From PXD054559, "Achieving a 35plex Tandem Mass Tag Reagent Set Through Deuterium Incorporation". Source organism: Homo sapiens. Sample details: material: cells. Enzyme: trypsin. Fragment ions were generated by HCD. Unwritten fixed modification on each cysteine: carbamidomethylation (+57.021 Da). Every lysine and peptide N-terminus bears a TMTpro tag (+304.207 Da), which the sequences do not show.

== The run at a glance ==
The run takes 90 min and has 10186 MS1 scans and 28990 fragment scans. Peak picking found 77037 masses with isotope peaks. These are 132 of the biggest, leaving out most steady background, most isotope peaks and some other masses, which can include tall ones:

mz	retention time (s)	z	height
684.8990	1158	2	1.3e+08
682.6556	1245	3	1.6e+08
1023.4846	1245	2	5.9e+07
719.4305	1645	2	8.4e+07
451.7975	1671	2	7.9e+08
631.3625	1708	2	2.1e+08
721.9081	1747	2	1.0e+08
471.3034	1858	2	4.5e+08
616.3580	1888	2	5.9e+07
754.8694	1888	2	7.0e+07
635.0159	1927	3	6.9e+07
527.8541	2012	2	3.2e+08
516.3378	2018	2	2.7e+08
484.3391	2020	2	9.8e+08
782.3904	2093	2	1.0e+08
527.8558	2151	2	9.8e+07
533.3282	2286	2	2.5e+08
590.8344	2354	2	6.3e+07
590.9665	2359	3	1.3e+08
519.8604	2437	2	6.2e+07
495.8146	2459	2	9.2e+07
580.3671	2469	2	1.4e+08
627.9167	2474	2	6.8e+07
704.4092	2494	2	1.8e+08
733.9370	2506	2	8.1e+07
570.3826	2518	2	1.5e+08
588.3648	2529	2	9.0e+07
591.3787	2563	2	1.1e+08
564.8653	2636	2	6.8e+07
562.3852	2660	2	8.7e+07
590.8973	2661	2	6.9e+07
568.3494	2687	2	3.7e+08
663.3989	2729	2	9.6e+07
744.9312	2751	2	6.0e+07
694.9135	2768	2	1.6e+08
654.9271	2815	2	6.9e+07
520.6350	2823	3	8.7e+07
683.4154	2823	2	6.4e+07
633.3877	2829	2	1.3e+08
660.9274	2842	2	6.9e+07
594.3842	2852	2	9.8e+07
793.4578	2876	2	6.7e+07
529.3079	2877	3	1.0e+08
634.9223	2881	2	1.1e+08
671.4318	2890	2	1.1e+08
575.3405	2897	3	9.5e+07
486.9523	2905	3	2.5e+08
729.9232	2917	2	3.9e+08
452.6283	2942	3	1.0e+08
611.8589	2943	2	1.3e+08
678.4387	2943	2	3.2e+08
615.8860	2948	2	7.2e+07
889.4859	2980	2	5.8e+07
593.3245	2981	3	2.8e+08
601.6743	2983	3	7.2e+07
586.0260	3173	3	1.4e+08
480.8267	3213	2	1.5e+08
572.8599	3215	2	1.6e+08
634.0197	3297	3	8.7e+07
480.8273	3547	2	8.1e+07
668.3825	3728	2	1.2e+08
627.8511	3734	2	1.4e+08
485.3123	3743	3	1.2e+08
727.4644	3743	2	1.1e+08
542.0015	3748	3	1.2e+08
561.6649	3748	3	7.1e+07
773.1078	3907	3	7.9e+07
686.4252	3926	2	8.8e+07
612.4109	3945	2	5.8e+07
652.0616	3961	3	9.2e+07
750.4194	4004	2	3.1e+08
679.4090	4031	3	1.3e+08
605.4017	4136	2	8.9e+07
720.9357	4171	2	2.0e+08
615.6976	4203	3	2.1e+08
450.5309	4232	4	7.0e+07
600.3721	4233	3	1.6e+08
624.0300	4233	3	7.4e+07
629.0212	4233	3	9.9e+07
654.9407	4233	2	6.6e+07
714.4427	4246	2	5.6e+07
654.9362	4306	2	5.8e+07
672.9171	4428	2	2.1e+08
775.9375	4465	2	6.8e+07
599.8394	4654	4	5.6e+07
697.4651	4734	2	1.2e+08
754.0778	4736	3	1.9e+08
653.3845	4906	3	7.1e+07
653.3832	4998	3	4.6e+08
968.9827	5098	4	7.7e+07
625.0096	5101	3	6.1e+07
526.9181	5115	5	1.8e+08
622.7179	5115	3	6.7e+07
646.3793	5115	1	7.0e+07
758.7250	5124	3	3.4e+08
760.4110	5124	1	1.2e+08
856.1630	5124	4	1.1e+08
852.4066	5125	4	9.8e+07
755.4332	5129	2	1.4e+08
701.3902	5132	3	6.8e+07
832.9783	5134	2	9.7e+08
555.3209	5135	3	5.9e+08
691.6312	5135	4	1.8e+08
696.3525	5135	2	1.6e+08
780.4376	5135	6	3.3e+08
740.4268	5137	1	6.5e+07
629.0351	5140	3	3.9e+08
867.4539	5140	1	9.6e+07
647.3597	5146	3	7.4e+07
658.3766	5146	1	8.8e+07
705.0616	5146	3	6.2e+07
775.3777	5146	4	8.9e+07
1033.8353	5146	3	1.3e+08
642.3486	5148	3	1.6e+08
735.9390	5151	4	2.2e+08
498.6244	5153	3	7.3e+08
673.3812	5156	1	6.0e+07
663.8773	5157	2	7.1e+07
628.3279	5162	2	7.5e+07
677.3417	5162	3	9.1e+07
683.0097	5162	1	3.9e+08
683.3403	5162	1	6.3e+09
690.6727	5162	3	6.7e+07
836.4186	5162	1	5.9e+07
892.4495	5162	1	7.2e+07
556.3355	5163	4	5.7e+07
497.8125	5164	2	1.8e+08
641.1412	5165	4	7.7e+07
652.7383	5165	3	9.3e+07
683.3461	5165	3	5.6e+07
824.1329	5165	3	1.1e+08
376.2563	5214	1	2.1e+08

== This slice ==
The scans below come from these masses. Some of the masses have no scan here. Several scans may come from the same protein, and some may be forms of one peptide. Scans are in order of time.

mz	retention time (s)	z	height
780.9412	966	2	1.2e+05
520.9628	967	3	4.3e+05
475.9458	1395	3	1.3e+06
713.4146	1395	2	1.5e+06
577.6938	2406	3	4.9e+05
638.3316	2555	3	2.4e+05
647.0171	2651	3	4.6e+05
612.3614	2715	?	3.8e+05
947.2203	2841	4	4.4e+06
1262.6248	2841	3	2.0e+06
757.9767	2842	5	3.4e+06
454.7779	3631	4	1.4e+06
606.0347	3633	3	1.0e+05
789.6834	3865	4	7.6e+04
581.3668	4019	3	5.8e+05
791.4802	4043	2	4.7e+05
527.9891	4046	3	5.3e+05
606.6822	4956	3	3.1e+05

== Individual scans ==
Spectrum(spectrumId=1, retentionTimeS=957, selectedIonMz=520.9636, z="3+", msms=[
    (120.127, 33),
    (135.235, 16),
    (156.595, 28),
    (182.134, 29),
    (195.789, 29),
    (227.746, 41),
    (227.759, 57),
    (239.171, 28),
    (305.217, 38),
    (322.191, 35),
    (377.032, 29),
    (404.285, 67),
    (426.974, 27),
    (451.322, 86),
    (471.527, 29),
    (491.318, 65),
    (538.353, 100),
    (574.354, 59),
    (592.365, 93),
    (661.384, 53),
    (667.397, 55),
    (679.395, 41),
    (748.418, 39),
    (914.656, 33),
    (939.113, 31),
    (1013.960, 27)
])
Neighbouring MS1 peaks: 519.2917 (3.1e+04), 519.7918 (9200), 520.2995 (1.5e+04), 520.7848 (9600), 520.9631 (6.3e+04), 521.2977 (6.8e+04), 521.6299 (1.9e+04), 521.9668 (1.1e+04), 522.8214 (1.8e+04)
Best match: VSTSSQESK
ID confidence: 0.99
Next best: n/a
Peak labels: 538.353 -> y2; 592.365 -> b3; 451.322 -> y1; 404.285 -> b1; 491.318 -> b2; 574.354 -> b3-H2O; 667.397 -> y3; 661.384 -> b4-H2O; 679.395 -> b4; 748.418 -> b5-H2O; 305.217 -> intact tag

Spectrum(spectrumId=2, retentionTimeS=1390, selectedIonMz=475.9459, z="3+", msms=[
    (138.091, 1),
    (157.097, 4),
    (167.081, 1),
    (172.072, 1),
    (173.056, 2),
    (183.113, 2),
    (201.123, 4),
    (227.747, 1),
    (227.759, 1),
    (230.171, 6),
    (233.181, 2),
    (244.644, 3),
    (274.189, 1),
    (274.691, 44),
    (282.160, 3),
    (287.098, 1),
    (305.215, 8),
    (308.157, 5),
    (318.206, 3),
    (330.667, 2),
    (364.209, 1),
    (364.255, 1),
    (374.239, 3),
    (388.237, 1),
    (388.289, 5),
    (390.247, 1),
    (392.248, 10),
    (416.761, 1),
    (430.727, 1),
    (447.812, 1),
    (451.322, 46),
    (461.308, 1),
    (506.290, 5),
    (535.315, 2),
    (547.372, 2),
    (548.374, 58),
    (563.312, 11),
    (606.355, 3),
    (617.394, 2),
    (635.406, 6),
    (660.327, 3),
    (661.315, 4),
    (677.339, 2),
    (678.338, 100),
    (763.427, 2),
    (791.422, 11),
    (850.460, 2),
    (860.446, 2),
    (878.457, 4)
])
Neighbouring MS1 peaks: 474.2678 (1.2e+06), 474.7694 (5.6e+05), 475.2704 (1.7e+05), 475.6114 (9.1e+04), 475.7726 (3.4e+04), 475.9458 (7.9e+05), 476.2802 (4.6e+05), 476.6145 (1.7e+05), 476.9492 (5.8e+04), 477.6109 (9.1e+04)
Best match: SNGDLSPK
ID confidence: 0.99
Next best: n/a
Peak labels: 678.338 -> b4; 548.374 -> y2; 451.322 -> y1; 274.691 -> y2++; 791.422 -> b5; 563.312 -> b3; 392.248 -> b1; 305.215 -> intact tag; 635.406 -> y3; 506.290 -> b2; 661.315 -> b4-NH3; 878.457 -> b6; 201.123 -> int(LS); 318.206 -> y3++; 660.327 -> b4-H2O; 763.427 -> a5; 850.460 -> a6; 173.056 -> int(GD); 860.446 -> b6-H2O; 617.394 -> y3-H2O; 183.113 -> int(LS-H2O); 535.315 -> a3; 287.098 -> int(NGD); 364.255 -> a1; 172.072 -> int(NG)

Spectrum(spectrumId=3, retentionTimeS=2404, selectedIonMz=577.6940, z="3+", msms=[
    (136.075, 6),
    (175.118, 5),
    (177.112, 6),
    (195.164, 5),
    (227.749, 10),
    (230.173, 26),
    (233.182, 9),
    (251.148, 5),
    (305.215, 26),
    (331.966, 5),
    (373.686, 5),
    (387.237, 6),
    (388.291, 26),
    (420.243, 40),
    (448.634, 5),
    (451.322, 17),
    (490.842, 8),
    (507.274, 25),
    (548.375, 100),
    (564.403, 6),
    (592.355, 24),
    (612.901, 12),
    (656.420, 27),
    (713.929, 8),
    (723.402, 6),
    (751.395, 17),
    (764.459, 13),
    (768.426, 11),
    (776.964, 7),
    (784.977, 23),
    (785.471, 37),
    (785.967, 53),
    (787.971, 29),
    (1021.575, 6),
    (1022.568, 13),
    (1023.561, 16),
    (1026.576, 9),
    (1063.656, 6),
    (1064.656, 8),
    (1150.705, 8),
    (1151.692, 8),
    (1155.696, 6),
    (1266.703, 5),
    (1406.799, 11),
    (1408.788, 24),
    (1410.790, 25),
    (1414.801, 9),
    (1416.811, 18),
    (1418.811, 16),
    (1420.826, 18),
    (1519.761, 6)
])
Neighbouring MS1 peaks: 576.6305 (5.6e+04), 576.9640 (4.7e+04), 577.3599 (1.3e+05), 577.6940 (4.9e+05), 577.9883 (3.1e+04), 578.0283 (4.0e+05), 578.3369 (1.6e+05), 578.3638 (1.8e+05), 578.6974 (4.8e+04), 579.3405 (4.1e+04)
Best match: DSPFKPK
ID confidence: 0.98
Next best: n/a
Peak labels: 548.375 -> y2; 420.243 -> b1; 656.420 -> y6++; 305.215 -> intact tag; 507.274 -> b2; 592.355 -> b5++; 751.395 -> b4; 451.322 -> y1; 612.901 -> y5++; 490.842 -> y3++; 723.402 -> a4

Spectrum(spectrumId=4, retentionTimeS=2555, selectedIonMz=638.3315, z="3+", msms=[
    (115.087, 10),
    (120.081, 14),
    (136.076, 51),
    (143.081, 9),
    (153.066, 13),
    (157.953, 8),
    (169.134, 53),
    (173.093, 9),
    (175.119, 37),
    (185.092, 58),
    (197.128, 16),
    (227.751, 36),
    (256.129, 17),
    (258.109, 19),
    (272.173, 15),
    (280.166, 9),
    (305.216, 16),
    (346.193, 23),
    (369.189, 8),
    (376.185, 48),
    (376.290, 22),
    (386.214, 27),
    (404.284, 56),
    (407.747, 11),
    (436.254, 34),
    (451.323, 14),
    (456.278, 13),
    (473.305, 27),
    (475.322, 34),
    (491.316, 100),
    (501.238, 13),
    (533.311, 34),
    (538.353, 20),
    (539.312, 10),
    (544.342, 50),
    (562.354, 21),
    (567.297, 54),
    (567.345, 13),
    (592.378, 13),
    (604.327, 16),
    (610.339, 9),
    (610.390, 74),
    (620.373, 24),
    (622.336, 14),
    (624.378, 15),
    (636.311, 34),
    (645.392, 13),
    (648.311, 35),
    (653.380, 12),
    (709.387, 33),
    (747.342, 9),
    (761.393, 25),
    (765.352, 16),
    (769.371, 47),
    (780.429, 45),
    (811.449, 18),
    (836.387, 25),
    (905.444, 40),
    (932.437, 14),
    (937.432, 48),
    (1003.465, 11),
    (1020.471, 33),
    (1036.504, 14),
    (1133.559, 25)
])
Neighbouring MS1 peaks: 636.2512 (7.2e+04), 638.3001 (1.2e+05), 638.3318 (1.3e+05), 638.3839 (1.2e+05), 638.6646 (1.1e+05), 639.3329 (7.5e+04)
Best match: VASM(+15.99)APVTAEGFQER
ID confidence: 0.99
Next best: n/a
Peak labels: 404.284 -> b1; 544.342 -> b3-H2O; 937.432 -> y8; 780.429 -> b5; 175.119 -> y1; 636.311 -> y5; 475.322 -> b2; 709.387 -> b4; 1133.559 -> y10; 836.387 -> y7; 376.290 -> a1; 562.354 -> b3; 258.109 -> int(AEG); 305.216 -> intact tag; 765.352 -> y6; 1036.504 -> y9; 120.081 -> imm. F; 645.392 -> b4-CH4SO; 747.342 -> y6-H2O

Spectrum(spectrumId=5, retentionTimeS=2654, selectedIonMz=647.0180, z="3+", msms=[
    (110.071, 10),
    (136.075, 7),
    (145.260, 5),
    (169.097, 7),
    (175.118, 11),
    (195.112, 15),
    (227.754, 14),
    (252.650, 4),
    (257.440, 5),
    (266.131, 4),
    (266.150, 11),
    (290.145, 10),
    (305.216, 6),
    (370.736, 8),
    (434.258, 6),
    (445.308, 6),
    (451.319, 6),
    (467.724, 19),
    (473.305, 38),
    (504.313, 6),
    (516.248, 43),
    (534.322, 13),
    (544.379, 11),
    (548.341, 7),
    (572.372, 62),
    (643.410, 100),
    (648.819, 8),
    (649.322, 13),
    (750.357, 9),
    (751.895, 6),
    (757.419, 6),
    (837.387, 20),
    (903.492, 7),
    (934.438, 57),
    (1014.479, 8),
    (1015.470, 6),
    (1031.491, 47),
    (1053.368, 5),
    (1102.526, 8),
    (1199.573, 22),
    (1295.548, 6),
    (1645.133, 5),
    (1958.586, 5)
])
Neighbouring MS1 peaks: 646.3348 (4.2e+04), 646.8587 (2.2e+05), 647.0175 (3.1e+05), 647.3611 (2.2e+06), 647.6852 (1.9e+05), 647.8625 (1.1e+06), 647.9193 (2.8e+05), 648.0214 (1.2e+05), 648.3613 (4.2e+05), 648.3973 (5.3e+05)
Best match: PAVAPPAPPSSSQLCR
ID confidence: 0.99
Next best: n/a
Peak labels: 643.410 -> b4; 572.372 -> b3; 934.438 -> y8; 1031.491 -> y9; 516.248 -> y9++; 473.305 -> b2; 1199.573 -> y11; 837.387 -> y7; 467.724 -> y8++; 195.112 -> int(PP); 175.118 -> y1; 266.150 -> int(APP); 544.379 -> a3; 750.357 -> y6; 1102.526 -> y10; 648.819 -> y12++; 169.097 -> int(AP); 305.216 -> intact tag; 445.308 -> a2

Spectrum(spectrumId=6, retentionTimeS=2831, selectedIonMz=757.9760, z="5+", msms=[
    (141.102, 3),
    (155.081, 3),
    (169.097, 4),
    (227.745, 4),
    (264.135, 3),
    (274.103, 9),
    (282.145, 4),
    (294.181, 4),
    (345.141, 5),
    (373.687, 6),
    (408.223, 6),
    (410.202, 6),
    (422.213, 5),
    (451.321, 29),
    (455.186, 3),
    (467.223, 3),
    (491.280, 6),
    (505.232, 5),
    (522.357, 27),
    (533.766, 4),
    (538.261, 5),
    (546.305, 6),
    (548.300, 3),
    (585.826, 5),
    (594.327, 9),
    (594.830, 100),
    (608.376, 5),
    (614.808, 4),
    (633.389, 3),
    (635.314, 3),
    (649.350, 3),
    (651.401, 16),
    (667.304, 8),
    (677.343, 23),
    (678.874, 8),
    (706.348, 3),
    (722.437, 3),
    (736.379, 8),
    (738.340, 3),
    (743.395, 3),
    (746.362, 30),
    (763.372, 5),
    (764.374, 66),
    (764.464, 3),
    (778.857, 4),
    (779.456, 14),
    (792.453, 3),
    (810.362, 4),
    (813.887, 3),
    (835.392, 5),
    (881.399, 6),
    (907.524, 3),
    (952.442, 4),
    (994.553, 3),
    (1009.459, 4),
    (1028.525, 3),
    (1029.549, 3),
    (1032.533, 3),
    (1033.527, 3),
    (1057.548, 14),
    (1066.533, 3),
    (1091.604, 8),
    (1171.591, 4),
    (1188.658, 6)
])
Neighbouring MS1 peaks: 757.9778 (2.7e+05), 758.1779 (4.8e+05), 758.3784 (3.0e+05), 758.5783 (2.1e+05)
Best match: GEGESPPVNGTDEAAGATGDAIEPAPPSQGAEAK
ID confidence: 0.99
Next best: n/a
Peak labels: 594.830 -> y9++; 764.374 -> b5; 746.362 -> b5-H2O; 451.321 -> y1; 522.357 -> y2; 677.343 -> b4; 651.401 -> y3; 779.456 -> y5; 1057.548 -> b8; 274.103 -> int(GES); 678.874 -> y11++; 1091.604 -> y8; 736.379 -> a5; 410.202 -> int(PPSQ); 408.223 -> int(PPVN); 1188.658 -> y9; 546.305 -> y8++; 491.280 -> b2; 585.826 -> y9-H2O++; 345.141 -> int(ATGD); 538.261 -> int(PPSQGA); 282.145 -> int(SPP); 294.181 -> int(PPV); 169.097 -> int(PA); 1171.591 -> b9; 722.437 -> y4; 548.300 -> b3; 649.350 -> a4; 141.102 -> int(PA-CO); 467.223 -> int(PPSQG); 633.389 -> y3-H2O; 994.553 -> y7; 907.524 -> y6; 1029.549 -> a8; 743.395 -> y12++; 264.135 -> int(SPP-H2O)

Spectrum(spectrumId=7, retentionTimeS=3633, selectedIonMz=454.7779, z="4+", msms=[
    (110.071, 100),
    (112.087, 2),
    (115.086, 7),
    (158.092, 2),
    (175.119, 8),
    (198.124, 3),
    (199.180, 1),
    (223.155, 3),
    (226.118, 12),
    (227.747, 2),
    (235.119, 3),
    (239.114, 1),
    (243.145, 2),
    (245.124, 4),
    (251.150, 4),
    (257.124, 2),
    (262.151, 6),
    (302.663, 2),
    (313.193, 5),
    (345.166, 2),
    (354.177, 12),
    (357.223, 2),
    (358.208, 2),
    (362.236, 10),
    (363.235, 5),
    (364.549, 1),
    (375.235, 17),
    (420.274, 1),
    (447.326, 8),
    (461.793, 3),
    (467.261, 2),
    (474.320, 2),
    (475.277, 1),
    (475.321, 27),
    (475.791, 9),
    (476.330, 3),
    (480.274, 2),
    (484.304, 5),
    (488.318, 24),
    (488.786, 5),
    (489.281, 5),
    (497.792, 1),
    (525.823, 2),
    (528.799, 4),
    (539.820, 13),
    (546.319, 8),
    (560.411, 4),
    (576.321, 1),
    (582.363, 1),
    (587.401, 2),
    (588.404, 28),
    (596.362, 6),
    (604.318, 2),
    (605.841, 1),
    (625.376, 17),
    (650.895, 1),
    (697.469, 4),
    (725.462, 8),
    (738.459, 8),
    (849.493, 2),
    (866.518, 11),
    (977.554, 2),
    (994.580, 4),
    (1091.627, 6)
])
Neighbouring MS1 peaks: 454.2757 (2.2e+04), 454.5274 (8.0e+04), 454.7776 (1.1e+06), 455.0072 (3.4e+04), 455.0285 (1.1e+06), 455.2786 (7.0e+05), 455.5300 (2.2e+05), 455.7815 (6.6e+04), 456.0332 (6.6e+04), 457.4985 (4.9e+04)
Best match: GLLHPQQLHLLSR
ID confidence: 0.99
Next best: n/a
Peak labels: 110.071 -> imm. H; 588.404 -> b3; 475.321 -> b2; 488.318 -> y4; 375.235 -> y3; 625.376 -> y5; 539.820 -> b7++; 354.177 -> int(PQQ); 226.118 -> int(PQ); 866.518 -> y7; 362.236 -> b1; 475.791 -> b6++; 546.319 -> y9++; 447.326 -> a2; 738.459 -> y6; 175.119 -> y1; 725.462 -> b4; 1091.627 -> y9; 596.362 -> b8++; 262.151 -> y2; 313.193 -> y5++; 488.786 -> y8-H2O++; 489.281 -> y8-NH3++; 363.235 -> b4++; 251.150 -> int(LH); 560.411 -> a3; 994.580 -> y8; 697.469 -> a4; 245.124 -> y2-NH3; 223.155 -> int(LH-CO); 198.124 -> int(PQ-CO); 235.119 -> int(HP); 467.261 -> int(PQQL); 849.493 -> y7-NH3; 604.318 -> int(PQQLH); 977.554 -> y8-NH3; 158.092 -> y1-NH3; 358.208 -> y3-NH3; 257.124 -> int(QQ); 112.087 -> imm. R-NH3; 357.223 -> y3-H2O; 497.792 -> y8++; 364.549 -> y9+++; 605.841 -> y10-H2O++

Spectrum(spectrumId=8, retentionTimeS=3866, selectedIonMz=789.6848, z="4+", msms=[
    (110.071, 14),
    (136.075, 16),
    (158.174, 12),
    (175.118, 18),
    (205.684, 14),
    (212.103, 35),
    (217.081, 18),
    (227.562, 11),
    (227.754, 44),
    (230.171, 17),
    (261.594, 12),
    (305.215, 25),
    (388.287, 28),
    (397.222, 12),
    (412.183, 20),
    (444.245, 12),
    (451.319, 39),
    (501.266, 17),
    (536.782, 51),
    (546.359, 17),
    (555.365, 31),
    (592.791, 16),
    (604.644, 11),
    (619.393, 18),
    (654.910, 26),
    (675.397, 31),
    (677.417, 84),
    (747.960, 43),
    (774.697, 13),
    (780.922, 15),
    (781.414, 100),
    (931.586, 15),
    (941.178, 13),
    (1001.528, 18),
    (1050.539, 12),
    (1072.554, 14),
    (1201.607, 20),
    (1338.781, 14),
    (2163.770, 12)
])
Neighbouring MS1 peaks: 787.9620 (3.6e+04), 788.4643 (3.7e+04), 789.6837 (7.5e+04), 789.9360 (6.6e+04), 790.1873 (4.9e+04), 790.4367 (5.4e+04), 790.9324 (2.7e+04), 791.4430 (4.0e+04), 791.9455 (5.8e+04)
Best match: QLEDPNAEMSELSVAQKPEK
ID confidence: 0.99
Next best: n/a
Peak labels: 677.417 -> y3; 747.960 -> y8++; 451.319 -> y1; 555.365 -> y4++; 675.397 -> b3; 654.910 -> y6++; 305.215 -> intact tag; 1201.607 -> b8; 412.183 -> int(PNAE); 619.393 -> y5++; 1001.528 -> b6; 546.359 -> b2; 1072.554 -> b7

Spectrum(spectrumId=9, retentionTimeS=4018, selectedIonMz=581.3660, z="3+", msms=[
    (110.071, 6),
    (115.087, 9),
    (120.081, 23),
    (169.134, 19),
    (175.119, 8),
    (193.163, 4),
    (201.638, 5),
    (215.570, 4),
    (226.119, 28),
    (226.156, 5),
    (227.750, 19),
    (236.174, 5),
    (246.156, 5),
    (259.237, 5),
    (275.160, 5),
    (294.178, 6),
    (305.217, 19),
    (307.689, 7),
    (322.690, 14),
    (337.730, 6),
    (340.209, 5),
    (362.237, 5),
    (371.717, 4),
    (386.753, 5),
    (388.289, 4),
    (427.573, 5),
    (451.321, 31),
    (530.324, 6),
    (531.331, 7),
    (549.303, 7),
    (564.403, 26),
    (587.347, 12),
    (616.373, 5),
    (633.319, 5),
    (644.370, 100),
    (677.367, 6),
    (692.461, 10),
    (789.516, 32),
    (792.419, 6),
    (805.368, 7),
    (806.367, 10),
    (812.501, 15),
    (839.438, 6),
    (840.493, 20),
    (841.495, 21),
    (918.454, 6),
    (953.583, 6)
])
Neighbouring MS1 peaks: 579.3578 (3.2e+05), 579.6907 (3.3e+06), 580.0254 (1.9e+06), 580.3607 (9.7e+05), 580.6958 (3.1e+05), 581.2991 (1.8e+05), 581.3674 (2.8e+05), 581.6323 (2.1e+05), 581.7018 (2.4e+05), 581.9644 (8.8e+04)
Best match: GPAGGPVLPQLK
ID confidence: 0.99
Next best: n/a
Peak labels: 644.370 -> b5; 789.516 -> y4; 451.321 -> y1; 226.119 -> int(PQ); 564.403 -> y2; 841.495 -> b7 isotope; 840.493 -> b7; 305.217 -> intact tag; 812.501 -> a7; 587.347 -> b4; 692.461 -> y3; 953.583 -> b8; 530.324 -> b3; 616.373 -> a5; 386.753 -> y4-NH3++; 362.237 -> b1

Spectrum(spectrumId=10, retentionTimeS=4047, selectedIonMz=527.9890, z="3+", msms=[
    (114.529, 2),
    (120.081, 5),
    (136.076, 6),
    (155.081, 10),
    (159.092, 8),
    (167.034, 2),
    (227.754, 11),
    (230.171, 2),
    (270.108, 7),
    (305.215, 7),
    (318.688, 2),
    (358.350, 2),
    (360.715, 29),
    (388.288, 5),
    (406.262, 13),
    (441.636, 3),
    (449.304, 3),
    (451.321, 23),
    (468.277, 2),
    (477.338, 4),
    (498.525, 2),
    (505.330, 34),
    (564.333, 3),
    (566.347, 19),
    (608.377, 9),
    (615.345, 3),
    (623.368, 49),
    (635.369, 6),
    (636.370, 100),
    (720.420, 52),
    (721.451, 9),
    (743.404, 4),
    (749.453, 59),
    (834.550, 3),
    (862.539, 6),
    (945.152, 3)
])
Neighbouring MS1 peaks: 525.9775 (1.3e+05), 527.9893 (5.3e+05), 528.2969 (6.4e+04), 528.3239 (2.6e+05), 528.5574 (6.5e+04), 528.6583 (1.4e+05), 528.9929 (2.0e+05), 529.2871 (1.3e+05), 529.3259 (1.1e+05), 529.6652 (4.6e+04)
Best match: TVMLIPGDK
ID confidence: 0.99
Next best: n/a
Peak labels: 636.370 -> b3; 749.453 -> b4; 720.420 -> y4; 623.368 -> y3; 505.330 -> b2; 360.715 -> y4++; 451.321 -> y1; 566.347 -> y2; 406.262 -> b1; 155.081 -> int(PG); 608.377 -> a3; 270.108 -> int(PGD); 305.215 -> intact tag; 862.539 -> b5; 477.338 -> a2

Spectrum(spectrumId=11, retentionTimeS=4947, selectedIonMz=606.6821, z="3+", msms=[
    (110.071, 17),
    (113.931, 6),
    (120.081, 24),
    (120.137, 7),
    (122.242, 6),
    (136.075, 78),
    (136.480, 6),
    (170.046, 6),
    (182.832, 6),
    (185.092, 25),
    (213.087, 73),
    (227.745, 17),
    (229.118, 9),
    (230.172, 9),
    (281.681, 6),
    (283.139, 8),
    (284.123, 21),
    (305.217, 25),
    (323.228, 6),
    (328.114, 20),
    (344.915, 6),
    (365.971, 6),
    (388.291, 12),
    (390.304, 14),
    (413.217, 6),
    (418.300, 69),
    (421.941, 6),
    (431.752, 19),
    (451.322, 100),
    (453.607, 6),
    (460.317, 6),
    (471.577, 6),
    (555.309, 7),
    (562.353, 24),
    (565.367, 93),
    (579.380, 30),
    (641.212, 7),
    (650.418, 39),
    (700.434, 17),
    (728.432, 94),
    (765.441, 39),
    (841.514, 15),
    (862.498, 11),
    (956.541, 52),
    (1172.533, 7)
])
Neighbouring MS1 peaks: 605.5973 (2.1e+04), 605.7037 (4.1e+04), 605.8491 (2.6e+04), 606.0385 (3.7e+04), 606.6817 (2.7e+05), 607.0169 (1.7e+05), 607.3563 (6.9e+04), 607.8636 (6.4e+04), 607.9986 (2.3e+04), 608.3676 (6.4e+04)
Best match: LFYLDPDAQK
ID confidence: 0.99
Next best: n/a
Peak labels: 451.322 -> y1; 728.432 -> b3; 565.367 -> b2; 136.075 -> imm. Y; 213.087 -> int(DP); 418.300 -> b1; 956.541 -> b5; 765.441 -> y4; 650.418 -> y3; 579.380 -> y2; 305.217 -> intact tag; 185.092 -> int(DP-CO); 120.081 -> imm. F; 562.353 -> y2-NH3; 284.123 -> int(PDA); 328.114 -> int(DPD); 431.752 -> y5++; 700.434 -> a3; 841.514 -> b4; 390.304 -> a1; 862.498 -> y5; 229.118 -> int(LD); 281.681 -> y2-NH3++

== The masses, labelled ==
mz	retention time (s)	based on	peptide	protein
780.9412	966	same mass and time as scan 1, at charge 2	VSTSSQESK	ZC3H14
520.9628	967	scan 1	VSTSSQESK	ZC3H14
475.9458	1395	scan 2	SNGDLSPK	MARCKSL1
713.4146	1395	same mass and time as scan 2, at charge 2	SNGDLSPK	MARCKSL1
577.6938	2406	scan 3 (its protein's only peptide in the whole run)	DSPFKPK	RBBP5 (rests on one peptide)
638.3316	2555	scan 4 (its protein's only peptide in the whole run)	VASM(+15.99)APVTAEGFQER	ZNF622 (rests on one peptide)
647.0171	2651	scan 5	PAVAPPAPPSSSQLCR	ZC3H14
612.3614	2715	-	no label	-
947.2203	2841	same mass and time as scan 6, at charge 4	GEGESPPVNGTDEAAGATGDAIEPAPPSQGAEAK	MARCKSL1
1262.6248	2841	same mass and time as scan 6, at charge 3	GEGESPPVNGTDEAAGATGDAIEPAPPSQGAEAK	MARCKSL1
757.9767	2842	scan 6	GEGESPPVNGTDEAAGATGDAIEPAPPSQGAEAK	MARCKSL1
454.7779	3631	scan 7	GLLHPQQLHLLSR	ZC3H14
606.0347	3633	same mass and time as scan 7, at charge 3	GLLHPQQLHLLSR	ZC3H14
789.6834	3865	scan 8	QLEDPNAEMSELSVAQKPEK	a variant or close relative of ZC3H14
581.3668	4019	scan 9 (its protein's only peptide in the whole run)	GPAGGPVLPQLK	RIN1 (rests on one peptide)
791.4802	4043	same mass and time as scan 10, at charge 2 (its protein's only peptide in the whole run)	TVMLIPGDK	BCCIP (rests on one peptide)
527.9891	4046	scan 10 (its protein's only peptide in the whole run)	TVMLIPGDK	BCCIP (rests on one peptide)
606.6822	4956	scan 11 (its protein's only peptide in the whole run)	LFYLDPDAQK	DOCK9 (rests on one peptide)

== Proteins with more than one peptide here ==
- Scans 1, 5, 7 and 8: 4 peptides of Zinc finger CCCH domain-containing protein 14 (ZC3H14, Q6PJT7) or of its close relatives.
- Scans 2 and 6: 2 peptides of MARCKS-related protein (MARCKSL1, P49006). These scans cover residues 36-77 of its 195 residues.